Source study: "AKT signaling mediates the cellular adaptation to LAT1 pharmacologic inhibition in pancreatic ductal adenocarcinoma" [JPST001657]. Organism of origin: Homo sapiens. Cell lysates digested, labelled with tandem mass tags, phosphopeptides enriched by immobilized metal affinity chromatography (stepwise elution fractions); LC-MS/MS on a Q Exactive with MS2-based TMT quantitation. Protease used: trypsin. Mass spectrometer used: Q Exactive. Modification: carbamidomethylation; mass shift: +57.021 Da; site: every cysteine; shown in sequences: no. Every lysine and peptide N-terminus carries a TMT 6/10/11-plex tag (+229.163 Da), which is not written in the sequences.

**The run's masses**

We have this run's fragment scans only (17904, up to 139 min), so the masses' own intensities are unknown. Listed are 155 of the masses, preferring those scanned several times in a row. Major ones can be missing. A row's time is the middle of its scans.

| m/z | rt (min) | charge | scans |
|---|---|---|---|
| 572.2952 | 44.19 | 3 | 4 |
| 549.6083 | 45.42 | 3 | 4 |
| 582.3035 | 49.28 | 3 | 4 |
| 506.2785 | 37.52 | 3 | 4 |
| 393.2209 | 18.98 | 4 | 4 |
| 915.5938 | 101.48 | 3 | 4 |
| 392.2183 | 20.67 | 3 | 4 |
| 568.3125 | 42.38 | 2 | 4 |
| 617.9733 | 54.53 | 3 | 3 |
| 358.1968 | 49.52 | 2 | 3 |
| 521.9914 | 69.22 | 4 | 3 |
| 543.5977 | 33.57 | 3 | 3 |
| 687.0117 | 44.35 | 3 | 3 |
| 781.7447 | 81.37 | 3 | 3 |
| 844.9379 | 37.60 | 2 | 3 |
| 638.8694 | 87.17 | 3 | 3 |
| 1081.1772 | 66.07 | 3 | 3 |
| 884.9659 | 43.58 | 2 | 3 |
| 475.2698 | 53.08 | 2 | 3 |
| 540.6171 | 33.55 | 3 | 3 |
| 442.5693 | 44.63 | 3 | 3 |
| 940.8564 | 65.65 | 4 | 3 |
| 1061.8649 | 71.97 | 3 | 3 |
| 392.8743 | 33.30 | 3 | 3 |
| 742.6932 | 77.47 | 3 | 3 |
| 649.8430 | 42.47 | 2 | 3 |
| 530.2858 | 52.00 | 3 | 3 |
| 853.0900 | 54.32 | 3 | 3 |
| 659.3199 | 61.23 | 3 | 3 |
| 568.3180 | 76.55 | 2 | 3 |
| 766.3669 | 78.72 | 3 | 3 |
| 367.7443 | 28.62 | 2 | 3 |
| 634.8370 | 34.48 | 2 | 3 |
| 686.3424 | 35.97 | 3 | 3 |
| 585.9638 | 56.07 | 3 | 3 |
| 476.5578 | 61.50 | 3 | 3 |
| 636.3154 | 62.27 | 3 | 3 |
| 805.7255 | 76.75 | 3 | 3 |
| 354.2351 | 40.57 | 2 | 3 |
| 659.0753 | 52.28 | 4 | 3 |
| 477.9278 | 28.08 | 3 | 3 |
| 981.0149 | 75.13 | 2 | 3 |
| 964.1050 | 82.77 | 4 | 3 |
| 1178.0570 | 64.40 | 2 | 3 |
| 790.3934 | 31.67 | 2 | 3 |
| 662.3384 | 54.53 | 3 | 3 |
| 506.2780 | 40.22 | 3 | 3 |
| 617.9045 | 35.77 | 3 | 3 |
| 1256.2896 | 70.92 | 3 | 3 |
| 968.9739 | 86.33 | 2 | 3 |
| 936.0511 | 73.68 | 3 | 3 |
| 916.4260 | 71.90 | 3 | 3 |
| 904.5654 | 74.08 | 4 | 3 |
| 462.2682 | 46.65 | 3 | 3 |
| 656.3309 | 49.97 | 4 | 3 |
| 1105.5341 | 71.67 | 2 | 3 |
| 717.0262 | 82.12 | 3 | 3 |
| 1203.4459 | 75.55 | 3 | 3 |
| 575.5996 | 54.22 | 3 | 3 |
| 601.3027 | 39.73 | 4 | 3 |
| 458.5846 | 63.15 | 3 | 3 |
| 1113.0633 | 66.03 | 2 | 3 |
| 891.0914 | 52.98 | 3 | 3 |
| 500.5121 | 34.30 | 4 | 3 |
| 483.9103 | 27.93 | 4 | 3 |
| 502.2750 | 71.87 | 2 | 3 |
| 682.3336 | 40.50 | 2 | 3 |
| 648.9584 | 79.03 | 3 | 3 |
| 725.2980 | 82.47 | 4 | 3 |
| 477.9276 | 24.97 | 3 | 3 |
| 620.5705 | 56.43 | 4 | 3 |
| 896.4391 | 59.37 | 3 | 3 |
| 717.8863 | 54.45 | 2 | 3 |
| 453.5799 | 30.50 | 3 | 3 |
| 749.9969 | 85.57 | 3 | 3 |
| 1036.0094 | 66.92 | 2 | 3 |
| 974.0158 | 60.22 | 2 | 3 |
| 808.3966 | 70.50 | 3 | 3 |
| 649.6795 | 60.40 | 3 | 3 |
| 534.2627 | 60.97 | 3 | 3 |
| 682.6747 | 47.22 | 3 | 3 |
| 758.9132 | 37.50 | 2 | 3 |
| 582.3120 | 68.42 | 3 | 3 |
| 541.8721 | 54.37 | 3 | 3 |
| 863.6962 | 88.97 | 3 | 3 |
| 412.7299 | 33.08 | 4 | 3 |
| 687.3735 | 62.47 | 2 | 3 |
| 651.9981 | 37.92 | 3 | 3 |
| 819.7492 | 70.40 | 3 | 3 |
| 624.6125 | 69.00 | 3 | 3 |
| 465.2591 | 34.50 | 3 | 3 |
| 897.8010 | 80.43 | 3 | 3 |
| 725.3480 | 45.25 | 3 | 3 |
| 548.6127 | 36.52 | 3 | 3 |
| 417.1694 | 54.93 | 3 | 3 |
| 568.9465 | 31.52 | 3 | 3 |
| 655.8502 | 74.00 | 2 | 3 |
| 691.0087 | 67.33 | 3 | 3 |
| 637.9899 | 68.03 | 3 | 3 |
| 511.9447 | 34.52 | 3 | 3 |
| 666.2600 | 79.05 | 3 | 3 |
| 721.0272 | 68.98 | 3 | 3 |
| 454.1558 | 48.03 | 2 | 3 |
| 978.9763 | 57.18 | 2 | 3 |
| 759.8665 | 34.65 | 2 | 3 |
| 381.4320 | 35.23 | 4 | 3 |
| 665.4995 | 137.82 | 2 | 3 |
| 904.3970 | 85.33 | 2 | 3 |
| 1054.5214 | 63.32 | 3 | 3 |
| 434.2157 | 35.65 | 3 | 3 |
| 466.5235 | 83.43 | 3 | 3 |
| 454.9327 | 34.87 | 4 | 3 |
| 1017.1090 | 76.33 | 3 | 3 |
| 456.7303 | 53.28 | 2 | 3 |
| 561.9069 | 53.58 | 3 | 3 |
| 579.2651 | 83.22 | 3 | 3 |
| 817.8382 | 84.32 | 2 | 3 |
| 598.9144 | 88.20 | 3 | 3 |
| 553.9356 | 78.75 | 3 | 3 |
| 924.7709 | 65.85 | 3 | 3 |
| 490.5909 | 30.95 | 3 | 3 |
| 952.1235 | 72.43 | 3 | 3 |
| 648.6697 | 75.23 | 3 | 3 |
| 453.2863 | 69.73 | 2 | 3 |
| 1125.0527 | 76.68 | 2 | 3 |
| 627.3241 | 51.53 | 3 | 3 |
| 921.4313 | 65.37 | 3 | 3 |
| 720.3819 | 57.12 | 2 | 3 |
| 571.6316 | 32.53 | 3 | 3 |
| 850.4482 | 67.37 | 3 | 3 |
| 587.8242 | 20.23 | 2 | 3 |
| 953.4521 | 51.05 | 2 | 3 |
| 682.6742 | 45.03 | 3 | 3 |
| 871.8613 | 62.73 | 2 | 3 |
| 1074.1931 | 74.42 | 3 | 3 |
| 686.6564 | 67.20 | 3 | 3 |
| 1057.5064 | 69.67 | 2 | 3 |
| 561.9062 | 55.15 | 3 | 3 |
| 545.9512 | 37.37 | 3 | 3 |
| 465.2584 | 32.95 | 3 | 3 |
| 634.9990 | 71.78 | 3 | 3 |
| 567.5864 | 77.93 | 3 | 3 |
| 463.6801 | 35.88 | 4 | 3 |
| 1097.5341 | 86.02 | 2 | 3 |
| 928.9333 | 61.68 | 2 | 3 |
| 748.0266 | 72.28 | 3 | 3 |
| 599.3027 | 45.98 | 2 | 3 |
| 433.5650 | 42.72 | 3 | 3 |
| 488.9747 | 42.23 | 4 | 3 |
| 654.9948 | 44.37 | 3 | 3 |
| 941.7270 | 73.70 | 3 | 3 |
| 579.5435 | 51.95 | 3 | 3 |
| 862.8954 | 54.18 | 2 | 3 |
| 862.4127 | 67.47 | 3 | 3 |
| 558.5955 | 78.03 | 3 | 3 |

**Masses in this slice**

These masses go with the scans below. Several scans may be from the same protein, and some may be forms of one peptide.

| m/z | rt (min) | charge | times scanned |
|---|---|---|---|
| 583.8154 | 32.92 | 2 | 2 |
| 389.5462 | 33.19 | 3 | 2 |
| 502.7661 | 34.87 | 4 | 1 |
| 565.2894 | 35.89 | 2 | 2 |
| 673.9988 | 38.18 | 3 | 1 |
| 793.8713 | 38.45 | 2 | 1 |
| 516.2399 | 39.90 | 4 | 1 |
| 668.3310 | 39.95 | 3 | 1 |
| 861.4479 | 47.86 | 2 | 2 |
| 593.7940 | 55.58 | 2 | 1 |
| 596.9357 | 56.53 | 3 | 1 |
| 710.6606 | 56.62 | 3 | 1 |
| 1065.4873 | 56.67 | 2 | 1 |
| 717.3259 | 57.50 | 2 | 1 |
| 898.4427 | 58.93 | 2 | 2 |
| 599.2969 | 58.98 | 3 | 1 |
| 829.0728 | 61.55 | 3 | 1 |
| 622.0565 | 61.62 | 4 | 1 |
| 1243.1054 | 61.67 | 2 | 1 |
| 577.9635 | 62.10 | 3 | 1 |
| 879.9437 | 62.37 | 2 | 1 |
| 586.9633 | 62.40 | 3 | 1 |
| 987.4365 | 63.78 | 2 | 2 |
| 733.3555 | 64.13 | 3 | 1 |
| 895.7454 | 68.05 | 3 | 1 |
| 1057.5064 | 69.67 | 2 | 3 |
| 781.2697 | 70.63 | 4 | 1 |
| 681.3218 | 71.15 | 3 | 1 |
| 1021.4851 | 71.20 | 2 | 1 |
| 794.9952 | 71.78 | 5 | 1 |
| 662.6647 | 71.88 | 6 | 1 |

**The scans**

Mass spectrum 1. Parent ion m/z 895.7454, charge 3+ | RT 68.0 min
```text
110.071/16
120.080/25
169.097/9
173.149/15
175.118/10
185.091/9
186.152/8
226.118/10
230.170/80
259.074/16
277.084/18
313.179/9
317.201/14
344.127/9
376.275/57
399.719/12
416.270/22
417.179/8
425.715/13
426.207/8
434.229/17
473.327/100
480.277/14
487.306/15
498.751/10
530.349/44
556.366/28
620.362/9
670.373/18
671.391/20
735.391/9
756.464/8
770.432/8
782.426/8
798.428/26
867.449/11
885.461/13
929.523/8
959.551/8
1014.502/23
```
Call: SVAS[Phospho]NQSEM[Oxidation]EFSSLQDM[Oxidation]PK [98%]
Source protein: Cell cycle and apoptosis regulator protein 2 (CCAR2, Q8N163)
Fragment ions: 120.080 imm. F, 230.170 tag ion, 259.074 int EM[Oxidation]-H2O, 277.084 int EM[Oxidation], 317.201 b1, 376.275 y1, 416.270 b2, 473.327 y2, 487.306 b3, 556.366 y3-CH4SO, 620.362 y3, 670.373 b5-H3PO4, 671.391 y4-CH4SO, 735.391 y4, 798.428 b6-H3PO4, 885.461 b7-H3PO4, 1014.502 b8-H3PO4

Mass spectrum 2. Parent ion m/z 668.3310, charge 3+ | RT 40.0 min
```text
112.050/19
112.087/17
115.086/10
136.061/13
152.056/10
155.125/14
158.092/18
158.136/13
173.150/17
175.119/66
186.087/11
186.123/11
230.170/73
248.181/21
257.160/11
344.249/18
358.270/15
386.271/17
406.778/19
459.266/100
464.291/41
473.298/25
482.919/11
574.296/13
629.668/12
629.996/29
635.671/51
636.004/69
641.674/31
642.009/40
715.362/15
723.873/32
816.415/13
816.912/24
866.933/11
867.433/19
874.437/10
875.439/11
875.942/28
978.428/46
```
Call: RKS[Phospho]DGSMEDANVR [99%]
Source protein: Abnormal spindle-like microcephaly-associated protein (ASPM, Q8IZT6)
Fragment ions: 112.087 imm. R-NH3, 158.092 y1-NH3, 175.119 y1, 186.087 int AN, 230.170 tag ion, 257.160 y2-NH3, 386.271 b1, 406.778 b3-H3PO4++, 459.266 y4, 464.291 b4-H3PO4++, 574.296 y5, 635.671 parent-H3PO4+++, 636.004 parent-H3PO4+++ isotope, 723.873 b9-H3PO4++, 816.415 b11-H3PO4++, 816.912 b11-H3PO4++ isotope, 978.428 y9

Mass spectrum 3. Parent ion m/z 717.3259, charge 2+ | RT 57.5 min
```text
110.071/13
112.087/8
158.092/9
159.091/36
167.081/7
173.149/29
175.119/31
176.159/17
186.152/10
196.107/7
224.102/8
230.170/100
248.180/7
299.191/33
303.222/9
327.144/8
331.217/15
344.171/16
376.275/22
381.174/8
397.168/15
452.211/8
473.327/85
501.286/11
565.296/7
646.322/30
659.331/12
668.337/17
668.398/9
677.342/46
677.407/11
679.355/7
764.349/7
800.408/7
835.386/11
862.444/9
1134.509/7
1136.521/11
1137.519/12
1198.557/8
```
Call: TTS[Phospho]AGTGGMWR [55%] or TT[Phospho]SAGTGGMWR [35%]
Too few site-determining ions to place the modification firmly.
Source protein: Protein transport protein Sec61 subunit beta (SEC61B, P60468)
Fragment ions for the leading candidate: 112.087 imm. R-NH3, 158.092 y1-NH3, 159.091 imm. W, 175.119 y1, 230.170 tag ion, 303.222 a1, 331.217 b1, 344.171 y2-NH3, 501.286 b3-H3PO4, 668.337 parent-H3PO4++, 764.349 y7, 835.386 y8

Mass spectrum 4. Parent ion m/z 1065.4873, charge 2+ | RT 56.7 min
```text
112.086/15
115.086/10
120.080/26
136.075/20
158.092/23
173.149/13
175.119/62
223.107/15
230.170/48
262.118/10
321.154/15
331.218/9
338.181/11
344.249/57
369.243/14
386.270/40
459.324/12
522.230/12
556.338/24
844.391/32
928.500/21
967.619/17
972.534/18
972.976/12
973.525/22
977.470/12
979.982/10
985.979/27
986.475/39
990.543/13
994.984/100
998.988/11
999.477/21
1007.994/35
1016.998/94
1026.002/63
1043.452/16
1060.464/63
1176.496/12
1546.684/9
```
Call: RTS[Phospho]STLDSEGTFNSYR [45%] or RTSS[Phospho]TLDSEGTFNSYR [15%] or RTSST[Phospho]LDSEGTFNSYR [15%] or RT[Phospho]SSTLDSEGTFNSYR [10%]
Too few site-determining ions to place the modification firmly.
Source protein: TBC1 domain family member 5 (TBC1D5, Q92609)
Fragment ions for the leading candidate: 112.086 imm. R-NH3, 120.080 imm. F, 136.075 imm. Y, 158.092 y1-NH3, 175.119 y1, 230.170 tag ion, 321.154 y2-NH3, 338.181 y2, 386.270 b1, 459.324 a2, 522.230 y4-NH3, 556.338 b3-H3PO4, 844.391 y7, 972.534 b7-H3PO4, 1060.464 y9

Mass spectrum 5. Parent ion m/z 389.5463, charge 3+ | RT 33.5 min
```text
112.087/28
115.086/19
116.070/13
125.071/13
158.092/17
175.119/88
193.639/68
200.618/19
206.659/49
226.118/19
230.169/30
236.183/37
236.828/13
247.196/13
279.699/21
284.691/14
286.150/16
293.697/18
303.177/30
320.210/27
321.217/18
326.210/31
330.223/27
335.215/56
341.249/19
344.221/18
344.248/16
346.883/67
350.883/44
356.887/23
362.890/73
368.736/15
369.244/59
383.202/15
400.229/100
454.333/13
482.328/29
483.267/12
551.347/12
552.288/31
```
Call: RLST[Phospho]PQR [95%]
Source protein: Protein AHNAK2 (AHNAK2, Q8IVF2)
Fragment ions: 112.087 imm. R-NH3, 158.092 y1-NH3, 175.119 y1, 193.639 b1++, 200.618 y3++, 226.118 int PQ, 230.169 tag ion, 284.691 b3-H2O++, 286.150 y2-NH3, 293.697 b3++, 303.177 y2, 335.215 b4-H3PO4++, 356.887 parent-H3PO4+++, 383.202 y3-NH3, 400.229 y3, 482.328 b2-NH3, 483.267 y4-H3PO4

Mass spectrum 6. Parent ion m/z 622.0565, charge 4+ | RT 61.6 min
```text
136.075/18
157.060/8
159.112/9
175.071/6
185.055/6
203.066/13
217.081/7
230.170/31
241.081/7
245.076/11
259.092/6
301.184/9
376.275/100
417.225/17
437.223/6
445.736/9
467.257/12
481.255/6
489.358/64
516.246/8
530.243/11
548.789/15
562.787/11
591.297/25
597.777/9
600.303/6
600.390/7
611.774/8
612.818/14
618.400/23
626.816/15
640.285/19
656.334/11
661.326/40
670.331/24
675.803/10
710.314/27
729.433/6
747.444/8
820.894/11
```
Call: SQRYS[Phospho]GAYGASVSDEELK [90%] or S[Phospho]QRYSGAYGASVSDEELK [10%]
Too few site-determining ions to place the modification firmly.
Source protein: MICOS complex subunit MIC19 (CHCHD3, Q9NX63)
Fragment ions for the leading candidate: 136.075 imm. Y, 175.071 int SD-CO, 185.055 int SD-H2O, 203.066 int SD, 217.081 int DE-CO, 230.170 tag ion, 241.081 int EE-H2O, 245.076 int DE, 259.092 int EE, 301.184 b3++, 376.275 y1, 417.225 b5-H3PO4++, 445.736 b6-H3PO4++, 481.255 b7-H3PO4++, 489.358 y2, 530.243 b7++, 562.787 b8-H3PO4++, 591.297 b9-H3PO4++, 600.390 y3-H2O, 611.774 b8++, 618.400 y3, 626.816 b10-H3PO4++, 640.285 b9++, 670.331 b11-H3PO4++, 675.803 b10++, 710.314 b11-H2O++, 729.433 y4-H2O, 747.444 y4, 820.894 b14-H3PO4++

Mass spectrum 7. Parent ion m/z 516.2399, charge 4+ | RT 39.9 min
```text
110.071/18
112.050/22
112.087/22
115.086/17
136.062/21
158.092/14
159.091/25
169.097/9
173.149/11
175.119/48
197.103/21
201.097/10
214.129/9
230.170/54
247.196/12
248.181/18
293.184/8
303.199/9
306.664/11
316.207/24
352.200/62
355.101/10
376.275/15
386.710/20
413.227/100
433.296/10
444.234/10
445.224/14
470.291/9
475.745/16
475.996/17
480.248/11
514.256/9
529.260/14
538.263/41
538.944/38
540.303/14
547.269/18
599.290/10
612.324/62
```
Call: TRTDS[Phospho]TSDGRPAWM[Oxidation]R [70%] or TRTDSTS[Phospho]DGRPAWM[Oxidation]R [10%] or TRTDST[Phospho]SDGRPAWM[Oxidation]R [5%]
Too few site-determining ions to place the modification firmly.
Source protein: Cytoplasmic dynein 1 heavy chain 1 (DYNC1H1, Q14204)
Fragment ions for the leading candidate: 112.087 imm. R-NH3, 158.092 y1-NH3, 159.091 imm. W, 175.119 y1, 230.170 tag ion, 352.200 b4++, 386.710 b5-H3PO4++, 413.227 y7-CH4SO++, 444.234 y3-CH4SO, 445.224 y7++, 470.291 b2-NH3, 538.263 b8-H3PO4++, 612.324 y5-CH4SO

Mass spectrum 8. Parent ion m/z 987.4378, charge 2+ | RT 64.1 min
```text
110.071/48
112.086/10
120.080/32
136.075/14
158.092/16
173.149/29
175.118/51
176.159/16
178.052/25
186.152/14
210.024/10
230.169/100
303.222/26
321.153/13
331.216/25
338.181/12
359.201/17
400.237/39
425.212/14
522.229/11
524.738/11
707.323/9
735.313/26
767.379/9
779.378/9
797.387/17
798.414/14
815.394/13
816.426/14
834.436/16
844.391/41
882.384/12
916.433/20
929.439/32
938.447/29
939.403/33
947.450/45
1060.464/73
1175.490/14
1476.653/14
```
Call: TS[Phospho]STLDSEGTFNSYR [95%]
Source protein: TBC1 domain family member 5 (TBC1D5, Q92609)
Fragment ions: 112.086 imm. R-NH3, 120.080 imm. F, 136.075 imm. Y, 158.092 y1-NH3, 175.118 y1, 230.169 tag ion, 303.222 a1, 321.153 y2-NH3, 331.216 b1, 338.181 y2, 400.237 b2-H3PO4, 425.212 y3, 522.229 y4-NH3, 816.426 b6-H3PO4, 844.391 y7, 938.447 parent-H3PO4++, 1060.464 y9, 1175.490 y10, 1476.653 y13

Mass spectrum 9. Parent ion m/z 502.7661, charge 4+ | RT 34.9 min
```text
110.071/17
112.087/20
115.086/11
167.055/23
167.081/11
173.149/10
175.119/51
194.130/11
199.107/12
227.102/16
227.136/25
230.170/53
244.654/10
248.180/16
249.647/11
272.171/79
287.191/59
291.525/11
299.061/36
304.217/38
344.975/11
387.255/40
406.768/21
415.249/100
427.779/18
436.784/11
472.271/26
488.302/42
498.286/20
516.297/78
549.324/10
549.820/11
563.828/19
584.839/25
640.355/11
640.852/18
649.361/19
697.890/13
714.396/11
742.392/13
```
Call: GQTPEAGADKRS[Phospho]PR [99%]
Source protein: Sperm-associated antigen 1 (SPAG1, Q07617)
Fragment ions: 112.087 imm. R-NH3, 175.119 y1, 199.107 int TP, 227.102 int PE, 230.170 tag ion, 272.171 y2, 287.191 b1, 387.255 a2, 415.249 b2, 427.779 y5-H3PO4++, 488.302 a3, 498.286 b3-H2O, 516.297 b3, 549.324 y8-H3PO4++, 549.820 y8-H3PO4++ isotope, 584.839 y9-H3PO4++, 649.361 y10-H3PO4++, 697.890 y11-H3PO4++, 714.396 a5, 742.392 b5

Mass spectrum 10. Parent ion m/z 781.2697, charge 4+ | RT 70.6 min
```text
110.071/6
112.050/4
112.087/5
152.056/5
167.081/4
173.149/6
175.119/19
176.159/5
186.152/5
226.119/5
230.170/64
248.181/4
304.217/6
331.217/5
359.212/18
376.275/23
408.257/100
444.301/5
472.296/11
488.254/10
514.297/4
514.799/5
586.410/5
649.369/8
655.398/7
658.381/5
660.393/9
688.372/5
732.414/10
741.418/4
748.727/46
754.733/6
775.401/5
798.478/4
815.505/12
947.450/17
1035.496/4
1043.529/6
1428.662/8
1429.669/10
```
Call: unidentified

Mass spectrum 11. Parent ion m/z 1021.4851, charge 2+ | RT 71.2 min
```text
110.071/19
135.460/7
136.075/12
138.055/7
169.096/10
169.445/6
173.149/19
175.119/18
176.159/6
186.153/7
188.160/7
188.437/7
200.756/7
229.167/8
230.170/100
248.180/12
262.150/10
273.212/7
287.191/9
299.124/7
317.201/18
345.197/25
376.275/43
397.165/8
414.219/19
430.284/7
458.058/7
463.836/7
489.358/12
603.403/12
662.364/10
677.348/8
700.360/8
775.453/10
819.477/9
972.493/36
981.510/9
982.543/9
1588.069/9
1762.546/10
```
Call: DS[Phospho]GSFEQYSENIK [70%] or DSGS[Phospho]FEQYSENIK [15%]
Too few site-determining ions to place the modification firmly.
Source protein: Abnormal spindle-like microcephaly-associated protein (ASPM, Q8IZT6)
Fragment ions for the leading candidate: 136.075 imm. Y, 230.170 tag ion, 317.201 a1, 345.197 b1, 376.275 y1, 414.219 b2-H3PO4, 489.358 y2, 603.403 y3, 819.477 y5, 972.493 parent-H3PO4++, 982.543 y6

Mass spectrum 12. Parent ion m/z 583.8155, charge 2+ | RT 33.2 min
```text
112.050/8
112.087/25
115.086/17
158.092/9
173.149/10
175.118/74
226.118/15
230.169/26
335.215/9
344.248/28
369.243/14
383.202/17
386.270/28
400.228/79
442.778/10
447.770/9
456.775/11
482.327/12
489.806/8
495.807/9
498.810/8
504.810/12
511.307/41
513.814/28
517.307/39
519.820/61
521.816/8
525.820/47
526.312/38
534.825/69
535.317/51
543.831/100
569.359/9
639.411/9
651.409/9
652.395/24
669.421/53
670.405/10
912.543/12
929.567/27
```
Call: RLST[Phospho]PQR [95%]
Source protein: Protein AHNAK2 (AHNAK2, Q8IVF2)
Fragment ions: 112.087 imm. R-NH3, 158.092 y1-NH3, 175.118 y1, 230.169 tag ion, 335.215 b4-H3PO4++, 383.202 y3-NH3, 386.270 b1, 400.228 y3, 447.770 b6-H3PO4++, 482.327 b2-NH3, 534.825 parent-H3PO4++, 569.359 b3-NH3, 669.421 b4-H3PO4

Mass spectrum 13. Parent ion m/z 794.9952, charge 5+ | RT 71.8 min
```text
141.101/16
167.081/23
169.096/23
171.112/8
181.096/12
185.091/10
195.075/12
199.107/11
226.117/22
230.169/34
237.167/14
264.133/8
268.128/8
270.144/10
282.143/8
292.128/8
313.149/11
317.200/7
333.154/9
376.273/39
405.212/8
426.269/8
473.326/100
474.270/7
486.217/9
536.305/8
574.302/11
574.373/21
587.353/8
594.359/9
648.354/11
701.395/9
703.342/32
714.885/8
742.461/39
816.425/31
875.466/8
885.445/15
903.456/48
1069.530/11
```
Call: SQEELSPS[Phospho]PPLLNPSTPQSTESQPTTGEPATPK [60%] or SQEELSPSPPLLNPST[Phospho]PQSTESQPTTGEPATPK [10%] or SQEELSPSPPLLNPSTPQSTESQPTT[Phospho]GEPATPK [5%]
Too few site-determining ions to place the modification firmly.
Source protein: MSL complex subunit 3 (MSL3, Q8N5Y2), if the peptide is right
Fragment ions for the leading candidate: 141.101 int PA-CO, 167.081 int SP-H2O, 169.096 int PA, 171.112 int TP-CO, 181.096 int TP-H2O, 185.091 int SP, 199.107 int TP, 226.117 int PQ, 230.169 tag ion, 237.167 y2++, 270.144 int PAT, 313.149 int PQS, 317.200 b1, 376.273 y1, 473.326 y2, 486.217 int PTTGE, 574.302 b3, 574.373 y3, 703.342 b4, 742.461 y5, 816.425 b5, 875.466 a6, 885.445 b6-H2O, 903.456 b6, 1069.530 b8-H3PO4

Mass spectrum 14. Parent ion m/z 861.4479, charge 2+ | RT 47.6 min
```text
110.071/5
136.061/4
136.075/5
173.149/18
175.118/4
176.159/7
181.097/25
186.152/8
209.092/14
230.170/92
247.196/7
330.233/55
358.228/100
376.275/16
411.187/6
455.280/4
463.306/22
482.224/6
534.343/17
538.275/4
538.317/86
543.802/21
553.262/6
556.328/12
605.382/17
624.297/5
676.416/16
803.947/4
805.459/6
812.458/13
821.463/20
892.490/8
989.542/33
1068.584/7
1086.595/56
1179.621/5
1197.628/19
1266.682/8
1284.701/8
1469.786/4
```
Call: QPT[Phospho]PPSEAAASK [99%]
Source protein: Kinectin (KTN1, Q86UP2)
Fragment ions: 230.170 tag ion, 330.233 a1, 358.228 b1, 376.275 y1, 411.187 int PPSE, 455.280 b2, 463.306 y2, 482.224 int PPSEA, 534.343 y3, 538.317 b3-H3PO4, 543.802 y9++, 553.262 int PPSEAA, 605.382 y4, 676.416 y5, 805.459 y6, 812.458 parent-H3PO4++, 892.490 y7, 989.542 y8, 1068.584 y9-H2O, 1086.595 y9, 1266.682 y11-H3PO4

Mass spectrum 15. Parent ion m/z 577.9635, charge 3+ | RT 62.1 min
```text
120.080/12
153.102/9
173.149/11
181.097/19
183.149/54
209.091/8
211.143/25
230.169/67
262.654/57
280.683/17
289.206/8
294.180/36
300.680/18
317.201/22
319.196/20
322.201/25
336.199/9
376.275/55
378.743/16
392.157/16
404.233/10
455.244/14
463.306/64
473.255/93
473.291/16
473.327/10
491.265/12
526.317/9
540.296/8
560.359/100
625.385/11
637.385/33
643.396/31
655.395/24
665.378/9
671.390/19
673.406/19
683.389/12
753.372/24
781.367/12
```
Call: SSS[Phospho]PIPLT[Phospho]PSK [98%]
Source protein: MSL complex subunit 3 (MSL3, Q8N5Y2)
Fragment ions: 183.149 int PI-CO, 211.143 int PI, 230.169 tag ion, 280.683 y3++, 289.206 a1, 317.201 b1, 322.201 y4-H3PO4++, 376.275 y1, 378.743 y5-H3PO4++, 392.157 int PLT[Phospho], 404.233 b2, 463.306 y2, 473.255 b3-H3PO4, 560.359 y3, 643.396 y4-H3PO4, 683.389 b5-H3PO4, 753.372 a5, 781.367 b5

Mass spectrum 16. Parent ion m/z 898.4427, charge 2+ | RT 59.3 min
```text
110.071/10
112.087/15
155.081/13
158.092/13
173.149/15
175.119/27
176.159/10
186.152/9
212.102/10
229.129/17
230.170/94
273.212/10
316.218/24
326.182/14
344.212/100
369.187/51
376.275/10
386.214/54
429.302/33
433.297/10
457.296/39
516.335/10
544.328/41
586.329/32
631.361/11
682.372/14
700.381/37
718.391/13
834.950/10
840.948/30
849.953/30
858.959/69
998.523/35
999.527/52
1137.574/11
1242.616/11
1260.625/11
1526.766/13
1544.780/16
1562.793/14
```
Call: NISSS[Phospho]PSVESLPGGR [85%] or NISSSPS[Phospho]VESLPGGR [10%]
Too few site-determining ions to place the modification firmly.
Source protein: TBC1 domain family member 5 (TBC1D5, Q92609)
Fragment ions for the leading candidate: 112.087 imm. R-NH3, 155.081 int PG, 158.092 y1-NH3, 175.119 y1, 212.102 int PGG, 230.170 tag ion, 316.218 a1, 344.212 b1, 369.187 y4-NH3, 386.214 y4, 429.302 a2, 457.296 b2, 516.335 a3, 544.328 b3, 586.329 y6, 631.361 b4, 700.381 b5-H3PO4, 998.523 y10

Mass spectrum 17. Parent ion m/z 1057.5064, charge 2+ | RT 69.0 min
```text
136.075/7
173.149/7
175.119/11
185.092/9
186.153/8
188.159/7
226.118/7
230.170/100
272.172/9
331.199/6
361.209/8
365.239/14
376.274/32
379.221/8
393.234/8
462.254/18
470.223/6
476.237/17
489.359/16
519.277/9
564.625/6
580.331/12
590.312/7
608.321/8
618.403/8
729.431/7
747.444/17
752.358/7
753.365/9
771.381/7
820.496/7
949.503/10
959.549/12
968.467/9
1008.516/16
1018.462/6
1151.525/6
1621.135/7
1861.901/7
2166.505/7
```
Compared with scan 6, this peptide measures about 371.20 Da lighter. The peaks in common include that scan's y1, y2, y3 and y4.
Call: YS[Phospho]GAYGASVSDEELK [80%] or YSGAYGAS[Phospho]VSDEELK [15%]
Too few site-determining ions to place the modification firmly.
Source protein: MICOS complex subunit MIC19 (CHCHD3, Q9NX63)
Fragment ions for the leading candidate: 136.075 imm. Y, 230.170 tag ion, 365.239 a1, 376.274 y1, 393.234 b1, 462.254 b2-H3PO4, 489.359 y2, 519.277 b3-H3PO4, 590.312 b4-H3PO4, 618.403 y3, 729.431 y4-H2O, 747.444 y4, 949.503 y6, 968.467 b8-H3PO4, 1008.516 parent-H3PO4++

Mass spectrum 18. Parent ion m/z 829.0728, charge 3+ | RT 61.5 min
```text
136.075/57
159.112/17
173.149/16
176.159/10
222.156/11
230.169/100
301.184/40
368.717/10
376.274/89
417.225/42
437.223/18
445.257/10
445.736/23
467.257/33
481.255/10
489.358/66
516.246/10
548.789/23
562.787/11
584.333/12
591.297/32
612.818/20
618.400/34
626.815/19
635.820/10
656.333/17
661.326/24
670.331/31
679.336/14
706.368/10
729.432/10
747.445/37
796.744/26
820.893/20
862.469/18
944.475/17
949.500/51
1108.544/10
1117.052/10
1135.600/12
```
The same neutral mass as scan 6, at another charge and at about the same time. Shared peaks include scan 6's b3++, y1, y2, y3 and y4.
Call: SQRYS[Phospho]GAYGASVSDEELK [99%]
Source protein: MICOS complex subunit MIC19 (CHCHD3, Q9NX63)
Fragment ions: 136.075 imm. Y, 230.169 tag ion, 301.184 b3++, 376.274 y1, 417.225 b5-H3PO4++, 445.257 b2, 445.736 b6-H3PO4++, 481.255 b7-H3PO4++, 489.358 y2, 562.787 b8-H3PO4++, 584.333 b3-NH3, 591.297 b9-H3PO4++, 618.400 y3, 626.815 b10-H3PO4++, 670.331 b11-H3PO4++, 729.432 y4-H2O, 747.445 y4, 820.893 b14-H3PO4++, 862.469 y5, 949.500 y6, 1135.600 y8

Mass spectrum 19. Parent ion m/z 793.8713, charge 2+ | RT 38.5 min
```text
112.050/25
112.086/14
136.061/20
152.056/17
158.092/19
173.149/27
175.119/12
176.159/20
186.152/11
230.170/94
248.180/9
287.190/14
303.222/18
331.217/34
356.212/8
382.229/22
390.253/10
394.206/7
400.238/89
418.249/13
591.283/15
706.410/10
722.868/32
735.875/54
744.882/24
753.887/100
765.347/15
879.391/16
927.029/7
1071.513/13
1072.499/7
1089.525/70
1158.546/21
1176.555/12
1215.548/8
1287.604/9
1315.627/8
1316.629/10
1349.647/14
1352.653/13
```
Call: TS[Phospho]PLNSSGSSQGR [98%]
Source protein: Poly(A) polymerase alpha (PAPOLA, P51003)
Fragment ions: 112.086 imm. R-NH3, 158.092 y1-NH3, 175.119 y1, 230.170 tag ion, 303.222 a1, 331.217 b1, 400.238 b2-H3PO4, 591.283 y6, 744.882 parent-H3PO4++, 765.347 y8, 879.391 y9, 1071.513 y11-H2O, 1072.499 y11-NH3, 1089.525 y11, 1158.546 y12-H3PO4

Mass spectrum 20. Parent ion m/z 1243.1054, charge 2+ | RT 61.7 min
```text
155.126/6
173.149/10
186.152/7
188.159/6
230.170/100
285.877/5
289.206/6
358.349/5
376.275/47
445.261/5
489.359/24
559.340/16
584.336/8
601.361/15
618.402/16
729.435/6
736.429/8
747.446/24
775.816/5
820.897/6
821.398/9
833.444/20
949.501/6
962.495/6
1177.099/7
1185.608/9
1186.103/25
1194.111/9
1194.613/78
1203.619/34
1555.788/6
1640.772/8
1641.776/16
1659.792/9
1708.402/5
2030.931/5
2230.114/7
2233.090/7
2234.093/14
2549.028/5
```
Call: SQRYSGAYGAS[Phospho]VSDEELK [45%] or SQRYS[Phospho]GAYGASVSDEELK [45%]
Too few site-determining ions to place the modification firmly.
Source protein: MICOS complex subunit MIC19 (CHCHD3, Q9NX63)
Fragment ions for the leading candidate: 230.170 tag ion, 289.206 a1, 376.275 y1, 445.261 b2, 489.359 y2, 584.336 b3-NH3, 601.361 b3, 618.402 y3, 729.435 y4-H2O, 747.446 y4, 820.897 b14-H3PO4++, 821.398 b14-H3PO4++ isotope, 833.444 b5-H2O, 949.501 y6, 962.495 b7-NH3, 1194.111 parent-H3PO4++, 1640.772 b14-H3PO4, 1641.776 b14-H3PO4 isotope

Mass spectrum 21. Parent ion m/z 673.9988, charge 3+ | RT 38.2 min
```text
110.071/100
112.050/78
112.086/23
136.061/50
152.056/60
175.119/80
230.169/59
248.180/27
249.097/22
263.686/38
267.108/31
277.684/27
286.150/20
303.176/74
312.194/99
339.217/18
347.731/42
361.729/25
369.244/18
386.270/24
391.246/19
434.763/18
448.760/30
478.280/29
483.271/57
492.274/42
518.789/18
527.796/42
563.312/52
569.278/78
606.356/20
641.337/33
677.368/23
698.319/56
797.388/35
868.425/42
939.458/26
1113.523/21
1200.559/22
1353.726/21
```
Call: RPAS[Phospho]VSSSAAVEHEQR [99%]
Source protein: Interferon regulatory factor 2-binding protein 2 (IRF2BP2, Q7Z5L9)
Fragment ions: 110.071 imm. H, 112.086 imm. R-NH3, 175.119 y1, 230.169 tag ion, 249.097 int EH-H2O, 267.108 int EH, 277.684 b3++, 286.150 y2-NH3, 303.176 y2, 312.194 b4-H3PO4++, 361.729 b5-H3PO4++, 386.270 b1, 448.760 b7-H3PO4++, 492.274 b8-H3PO4++, 527.796 b9-H3PO4++, 563.312 b10-H3PO4++, 569.278 y4, 641.337 parent-H3PO4+++, 677.368 b12-H3PO4++, 698.319 y5, 797.388 y6, 868.425 y7, 939.458 y8, 1113.523 y10, 1200.559 y11, 1353.726 b12-H3PO4

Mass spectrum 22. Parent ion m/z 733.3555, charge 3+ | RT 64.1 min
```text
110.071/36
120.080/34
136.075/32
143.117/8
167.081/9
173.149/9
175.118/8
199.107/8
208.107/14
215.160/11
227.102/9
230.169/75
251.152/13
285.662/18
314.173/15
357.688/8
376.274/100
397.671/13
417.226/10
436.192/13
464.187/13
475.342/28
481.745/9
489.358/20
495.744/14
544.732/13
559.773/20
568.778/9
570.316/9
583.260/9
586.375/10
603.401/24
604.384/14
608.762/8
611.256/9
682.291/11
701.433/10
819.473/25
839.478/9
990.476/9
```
Call: RDS[Phospho]GSFEQYSENIK [98%]
Source protein: Abnormal spindle-like microcephaly-associated protein (ASPM, Q8IZT6)
Fragment ions: 120.080 imm. F, 136.075 imm. Y, 230.169 tag ion, 251.152 b2++, 285.662 b3-H3PO4++, 314.173 b4-H3PO4++, 357.688 b5-H3PO4++, 376.274 y1, 397.671 b5-H2O++, 489.358 y2, 495.744 b7-H3PO4++, 544.732 b7++, 559.773 b8-H3PO4++, 570.316 b3-H3PO4, 586.375 y3-NH3, 603.401 y3, 608.762 b8++, 819.473 y5, 990.476 b7-H3PO4

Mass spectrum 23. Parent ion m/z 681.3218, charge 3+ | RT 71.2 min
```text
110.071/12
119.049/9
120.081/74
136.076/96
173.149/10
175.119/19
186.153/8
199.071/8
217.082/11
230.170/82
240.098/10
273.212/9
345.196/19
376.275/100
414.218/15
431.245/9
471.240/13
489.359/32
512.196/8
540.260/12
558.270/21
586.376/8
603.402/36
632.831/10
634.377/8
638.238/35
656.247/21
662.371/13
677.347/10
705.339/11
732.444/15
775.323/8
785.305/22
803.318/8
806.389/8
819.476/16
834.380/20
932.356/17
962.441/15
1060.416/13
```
Relative to scan 22, this peptide measures about 156.10 Da lighter. The peaks in common include scan 22's y1, y2, y3 and y5.
Call: DS[Phospho]GSFEQYSENIK [99%]
Source protein: Abnormal spindle-like microcephaly-associated protein (ASPM, Q8IZT6)
Fragment ions: 120.081 imm. F, 136.076 imm. Y, 199.071 int SE-H2O, 217.082 int SE, 230.170 tag ion, 345.196 b1, 376.275 y1, 414.218 b2-H3PO4, 471.240 b3-H3PO4, 489.359 y2, 512.196 b2, 558.270 b4-H3PO4, 586.376 y3-NH3, 603.402 y3, 638.238 b4-H2O, 656.247 b4, 705.339 b5-H3PO4, 732.444 y4, 775.323 a5, 785.305 b5-H2O, 803.318 b5, 819.476 y5, 834.380 b6-H3PO4, 932.356 b6, 962.441 b7-H3PO4, 1060.416 b7

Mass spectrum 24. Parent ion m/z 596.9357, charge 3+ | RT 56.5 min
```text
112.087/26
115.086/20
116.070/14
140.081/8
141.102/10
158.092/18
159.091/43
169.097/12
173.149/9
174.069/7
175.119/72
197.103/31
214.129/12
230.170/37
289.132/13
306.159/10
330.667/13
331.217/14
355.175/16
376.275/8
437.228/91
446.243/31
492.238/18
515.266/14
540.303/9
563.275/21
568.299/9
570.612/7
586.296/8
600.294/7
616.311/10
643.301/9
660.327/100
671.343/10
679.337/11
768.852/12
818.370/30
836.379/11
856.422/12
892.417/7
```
Call: TDS[Phospho]TSDGRPAWMR [75%] or TDSTS[Phospho]DGRPAWMR [10%] or TDST[Phospho]SDGRPAWMR [10%]
Too few site-determining ions to place the modification firmly.
Source protein: Cytoplasmic dynein 1 heavy chain 1 (DYNC1H1, Q14204)
Fragment ions for the leading candidate: 112.087 imm. R-NH3, 141.102 int PA-CO, 158.092 y1-NH3, 159.091 imm. W, 169.097 int PA, 175.119 y1, 214.129 int GR, 230.170 tag ion, 289.132 y2-NH3, 306.159 y2, 330.667 y5++, 331.217 b1, 355.175 int PAW, 437.228 y7++, 446.243 b2, 492.238 y3, 515.266 b3-H3PO4, 563.275 y4, 600.294 b10-H3PO4++, 616.311 b4-H3PO4, 643.301 y5-NH3, 660.327 y5, 818.370 b6-H3PO4, 856.422 y7-NH3

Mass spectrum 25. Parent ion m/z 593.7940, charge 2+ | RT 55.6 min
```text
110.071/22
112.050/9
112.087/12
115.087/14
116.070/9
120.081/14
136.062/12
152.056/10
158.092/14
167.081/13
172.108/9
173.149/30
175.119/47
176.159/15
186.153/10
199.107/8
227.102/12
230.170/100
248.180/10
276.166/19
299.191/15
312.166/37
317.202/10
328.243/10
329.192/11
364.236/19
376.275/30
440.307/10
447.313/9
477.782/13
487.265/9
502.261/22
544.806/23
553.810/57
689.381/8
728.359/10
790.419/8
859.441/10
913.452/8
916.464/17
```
Call: S[Phospho]FGVSAPGR [98%]
Source protein: Protein AHNAK2 (AHNAK2, Q8IVF2)
Fragment ions: 112.087 imm. R-NH3, 120.081 imm. F, 158.092 y1-NH3, 175.119 y1, 230.170 tag ion, 312.166 y3-NH3, 329.192 y3, 487.265 y5, 544.806 parent-H3PO4++, 689.381 b5-H3PO4, 790.419 y8

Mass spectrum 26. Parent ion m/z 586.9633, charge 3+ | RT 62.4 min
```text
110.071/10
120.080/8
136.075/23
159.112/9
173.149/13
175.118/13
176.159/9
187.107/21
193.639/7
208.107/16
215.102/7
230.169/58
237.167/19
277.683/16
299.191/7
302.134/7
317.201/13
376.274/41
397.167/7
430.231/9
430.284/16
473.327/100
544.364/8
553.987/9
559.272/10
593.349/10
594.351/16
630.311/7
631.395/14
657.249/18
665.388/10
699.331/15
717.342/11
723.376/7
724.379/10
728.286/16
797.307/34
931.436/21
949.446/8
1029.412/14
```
Call: S[Phospho]MEASVDVSAPK [99%]
Source protein: Protein AHNAK2 (AHNAK2, Q8IVF2)
Fragment ions: 159.112 int SV-CO, 187.107 int SV, 215.102 int VD, 230.169 tag ion, 237.167 y2++, 302.134 int SVD, 376.274 y1, 397.167 b1, 430.231 b2-H3PO4, 473.327 y2, 544.364 y3, 559.272 b3-H3PO4, 630.311 b4-H3PO4, 631.395 y4, 657.249 b3, 717.342 b5-H3PO4, 728.286 b4, 797.307 b5-H2O, 931.436 b7-H3PO4, 1029.412 b7

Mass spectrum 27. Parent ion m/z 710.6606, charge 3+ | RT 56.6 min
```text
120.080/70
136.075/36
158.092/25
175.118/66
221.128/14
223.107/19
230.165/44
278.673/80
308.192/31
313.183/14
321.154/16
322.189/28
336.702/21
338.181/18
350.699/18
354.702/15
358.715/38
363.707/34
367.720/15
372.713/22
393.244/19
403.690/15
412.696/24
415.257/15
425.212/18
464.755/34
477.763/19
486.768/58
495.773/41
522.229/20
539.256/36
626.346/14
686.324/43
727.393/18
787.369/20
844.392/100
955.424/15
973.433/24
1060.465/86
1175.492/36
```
Against scan 8, this peptide measures about 156.10 Da heavier. Shared peaks include scan 8's y1, y2, y3, y7, y9 and y10.
Call: RTS[Phospho]STLDSEGTFNSYR [75%] or RT[Phospho]SSTLDSEGTFNSYR [15%] or RTSS[Phospho]TLDSEGTFNSYR [5%]
Too few site-determining ions to place the modification firmly.
Source protein: TBC1 domain family member 5 (TBC1D5, Q92609)
Fragment ions for the leading candidate: 120.080 imm. F, 136.075 imm. Y, 158.092 y1-NH3, 175.118 y1, 278.673 b3-H3PO4++, 321.154 y2-NH3, 322.189 b4-H3PO4++, 338.181 y2, 372.713 b5-H3PO4++, 412.696 b5-H2O++, 425.212 y3, 486.768 b7-H3PO4++, 522.229 y4-NH3, 539.256 y4, 686.324 y5, 787.369 y6, 844.392 y7, 955.424 y8-H2O, 973.433 y8, 1060.465 y9, 1175.492 y10

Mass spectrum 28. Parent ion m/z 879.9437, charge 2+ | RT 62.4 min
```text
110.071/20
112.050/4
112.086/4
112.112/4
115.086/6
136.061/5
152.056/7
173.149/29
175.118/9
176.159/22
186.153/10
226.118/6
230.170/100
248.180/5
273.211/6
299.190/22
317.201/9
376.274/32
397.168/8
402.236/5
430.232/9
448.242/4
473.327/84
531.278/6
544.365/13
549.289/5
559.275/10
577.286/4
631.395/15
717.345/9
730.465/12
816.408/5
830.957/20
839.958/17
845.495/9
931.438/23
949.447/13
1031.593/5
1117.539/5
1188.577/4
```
Same neutral mass as scan 26, in a different charge state and at about the same time. Recurring here: that scan's b1, y1, y2, y3 and y4.
Call: S[Phospho]MEASVDVSAPK [80%] or SMEAS[Phospho]VDVSAPK [20%]
Too few site-determining ions to place the modification firmly.
Source protein: Protein AHNAK2 (AHNAK2, Q8IVF2)
Fragment ions for the leading candidate: 230.170 tag ion, 376.274 y1, 397.168 b1, 430.232 b2-H3PO4, 473.327 y2, 544.365 y3, 559.275 b3-H3PO4, 631.395 y4, 717.345 b5-H3PO4, 730.465 y5, 816.408 b6-H3PO4, 830.957 parent-H3PO4++, 845.495 y6, 931.438 b7-H3PO4, 1031.593 y8, 1117.539 b9-H3PO4, 1188.577 b10-H3PO4

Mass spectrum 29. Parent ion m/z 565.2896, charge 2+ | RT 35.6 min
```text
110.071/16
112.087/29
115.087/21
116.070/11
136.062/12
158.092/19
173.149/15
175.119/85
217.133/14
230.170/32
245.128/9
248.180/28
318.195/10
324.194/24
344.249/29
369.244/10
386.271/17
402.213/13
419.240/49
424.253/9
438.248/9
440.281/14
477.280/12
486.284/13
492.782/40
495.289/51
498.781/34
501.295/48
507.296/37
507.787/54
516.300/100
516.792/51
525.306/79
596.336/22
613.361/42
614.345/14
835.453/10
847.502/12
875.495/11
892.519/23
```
Call: RASS[Phospho]PFR [95%]
Source protein: Nucleolar and coiled-body phosphoprotein 1 (NOLC1, Q14978)
Fragment ions: 112.087 imm. R-NH3, 158.092 y1-NH3, 175.119 y1, 230.170 tag ion, 386.271 b1, 402.213 y3-NH3, 419.240 y3, 440.281 b2-NH3, 516.300 parent-H3PO4++, 613.361 b4-H3PO4

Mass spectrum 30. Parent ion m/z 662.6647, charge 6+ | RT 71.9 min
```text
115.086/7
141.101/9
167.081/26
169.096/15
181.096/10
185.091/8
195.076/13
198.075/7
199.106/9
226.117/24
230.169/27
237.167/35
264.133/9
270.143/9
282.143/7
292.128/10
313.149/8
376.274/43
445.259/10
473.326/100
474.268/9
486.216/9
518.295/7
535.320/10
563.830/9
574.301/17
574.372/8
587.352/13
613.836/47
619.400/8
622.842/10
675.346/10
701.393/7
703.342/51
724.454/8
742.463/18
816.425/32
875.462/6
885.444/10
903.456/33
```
Call: SQEELSPS[Phospho]PPLLNPSTPQSTESQPTTGEPATPK [65%] or SQEELSPSPPLLNPST[Phospho]PQSTESQPTTGEPATPK [5%]
Too few site-determining ions to place the modification firmly.
Source protein: MSL complex subunit 3 (MSL3, Q8N5Y2), if the peptide is right
Fragment ions for the leading candidate: 141.101 int PA-CO, 167.081 int SP-H2O, 169.096 int PA, 181.096 int TP-H2O, 185.091 int SP, 199.106 int TP, 226.117 int PQ, 230.169 tag ion, 237.167 y2++, 270.143 int PAT, 313.149 int PQS, 376.274 y1, 445.259 b2, 473.326 y2, 486.216 int PTTGE, 535.320 int PPLLN, 574.301 b3, 574.372 y3, 675.346 a4, 703.342 b4, 724.454 y5-H2O, 742.463 y5, 816.425 b5, 875.462 a6, 885.444 b6-H2O, 903.456 b6

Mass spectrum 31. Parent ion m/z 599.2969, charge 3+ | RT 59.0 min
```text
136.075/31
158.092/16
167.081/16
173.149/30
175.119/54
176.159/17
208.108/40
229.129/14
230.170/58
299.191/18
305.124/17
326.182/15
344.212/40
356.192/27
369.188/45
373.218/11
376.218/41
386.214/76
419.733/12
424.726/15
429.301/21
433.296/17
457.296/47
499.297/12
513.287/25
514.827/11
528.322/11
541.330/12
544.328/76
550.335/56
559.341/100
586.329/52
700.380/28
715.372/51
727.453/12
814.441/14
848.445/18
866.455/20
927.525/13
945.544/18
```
The same neutral mass as scan 16, in a different charge state and at about the same time. The peaks in common include that scan's b1, b2, b3, y1, y4 and y6.
Call: NISSS[Phospho]PSVESLPGGR [65%] or NISS[Phospho]SPSVESLPGGR [25%] or NISSSPS[Phospho]VESLPGGR [5%]
Too few site-determining ions to place the modification firmly.
Source protein: TBC1 domain family member 5 (TBC1D5, Q92609)
Fragment ions for the leading candidate: 158.092 y1-NH3, 175.119 y1, 230.170 tag ion, 344.212 b1, 369.188 y4-NH3, 386.214 y4, 429.301 a2, 457.296 b2, 499.297 y5, 544.328 b3, 586.329 y6, 700.380 b5-H3PO4, 715.372 y7, 814.441 y8

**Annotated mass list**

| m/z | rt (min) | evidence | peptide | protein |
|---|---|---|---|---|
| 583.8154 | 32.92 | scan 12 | RLST[Phospho]PQR | AHNAK2 |
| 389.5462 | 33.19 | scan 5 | RLST[Phospho]PQR | AHNAK2 |
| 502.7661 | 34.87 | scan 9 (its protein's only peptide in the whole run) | GQTPEAGADKRS[Phospho]PR | SPAG1 (rests on one peptide) |
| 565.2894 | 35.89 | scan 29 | RASS[Phospho]PFR | NOLC1 |
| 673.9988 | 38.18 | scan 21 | RPAS[Phospho]VSSSAAVEHEQR | IRF2BP2 |
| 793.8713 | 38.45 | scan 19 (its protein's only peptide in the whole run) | TS[Phospho]PLNSSGSSQGR | PAPOLA (rests on one peptide) |
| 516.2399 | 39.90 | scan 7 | TRTDS[Phospho]TSDGRPAWM[Oxidation]R (site uncertain) | DYNC1H1 |
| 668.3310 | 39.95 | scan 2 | RKS[Phospho]DGSMEDANVR | ASPM |
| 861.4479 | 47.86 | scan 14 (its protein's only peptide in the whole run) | QPT[Phospho]PPSEAAASK | KTN1 (rests on one peptide) |
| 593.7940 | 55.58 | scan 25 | S[Phospho]FGVSAPGR | AHNAK2 |
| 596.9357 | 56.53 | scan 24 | TDS[Phospho]TSDGRPAWMR (site uncertain) | DYNC1H1 |
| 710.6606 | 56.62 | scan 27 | RTS[Phospho]STLDSEGTFNSYR (site uncertain) | TBC1D5 |
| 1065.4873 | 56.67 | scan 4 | RTS[Phospho]STLDSEGTFNSYR (site uncertain) | TBC1D5 |
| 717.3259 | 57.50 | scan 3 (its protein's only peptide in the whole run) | TTS[Phospho]AGTGGMWR (site uncertain) | SEC61B (rests on one peptide) |
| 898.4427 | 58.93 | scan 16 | NISSS[Phospho]PSVESLPGGR (site uncertain) | TBC1D5 |
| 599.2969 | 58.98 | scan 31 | NISSS[Phospho]PSVESLPGGR (site uncertain) | TBC1D5 |
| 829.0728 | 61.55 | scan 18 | SQRYS[Phospho]GAYGASVSDEELK | CHCHD3 |
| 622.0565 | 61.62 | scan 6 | SQRYS[Phospho]GAYGASVSDEELK (site uncertain) | CHCHD3 |
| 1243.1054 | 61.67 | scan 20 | SQRYSGAYGAS[Phospho]VSDEELK (site uncertain) | CHCHD3 |
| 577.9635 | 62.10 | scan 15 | SSS[Phospho]PIPLT[Phospho]PSK | MSL3 |
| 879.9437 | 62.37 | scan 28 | S[Phospho]MEASVDVSAPK (site uncertain) | AHNAK2 |
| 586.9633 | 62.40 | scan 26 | S[Phospho]MEASVDVSAPK | AHNAK2 |
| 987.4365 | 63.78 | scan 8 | TS[Phospho]STLDSEGTFNSYR | TBC1D5 |
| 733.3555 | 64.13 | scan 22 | RDS[Phospho]GSFEQYSENIK | ASPM |
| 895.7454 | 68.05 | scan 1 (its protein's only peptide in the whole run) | SVAS[Phospho]NQSEM[Oxidation]EFSSLQDM[Oxidation]PK | CCAR2 (rests on one peptide) |
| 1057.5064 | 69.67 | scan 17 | YS[Phospho]GAYGASVSDEELK (site uncertain) | CHCHD3 |
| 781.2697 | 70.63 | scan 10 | not assigned | - |
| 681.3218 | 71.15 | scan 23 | DS[Phospho]GSFEQYSENIK | ASPM |
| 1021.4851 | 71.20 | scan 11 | DS[Phospho]GSFEQYSENIK (site uncertain) | ASPM |
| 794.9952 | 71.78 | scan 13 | SQEELSPS[Phospho]PPLLNPSTPQSTESQPTTGEPATPK (uncertain) | MSL3, if the peptide is right |
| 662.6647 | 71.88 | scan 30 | SQEELSPS[Phospho]PPLLNPSTPQSTESQPTTGEPATPK (uncertain) | MSL3, if the peptide is right |

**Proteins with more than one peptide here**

- Scans 2, 11, 22 and 23: 3 peptides of Abnormal spindle-like microcephaly-associated protein (ASPM, Q8IZT6). These scans cover residues 575-587 and 1101-1114 of its 3477 residues.
- Scans 4, 8, 16, 27 and 31: 3 peptides of TBC1 domain family member 5 (TBC1D5, Q92609). These scans cover residues 41-56 and 535-549 of its 795 residues.
- Scans 5, 12, 25, 26 and 28: 3 peptides of Protein AHNAK2 (AHNAK2, Q8IVF2). These scans cover residues 507-513, 693-704 and 1997-2005 of its 5795 residues.
- Scans 6, 17, 18 and 20: 2 peptides of MICOS complex subunit MIC19 (CHCHD3, Q9NX63). These scans cover residues 46-63 of its 227 residues.
- Scans 7 and 24: 2 peptides of Cytoplasmic dynein 1 heavy chain 1 (DYNC1H1, Q14204). These scans cover residues 4364-4378 of its 4646 residues.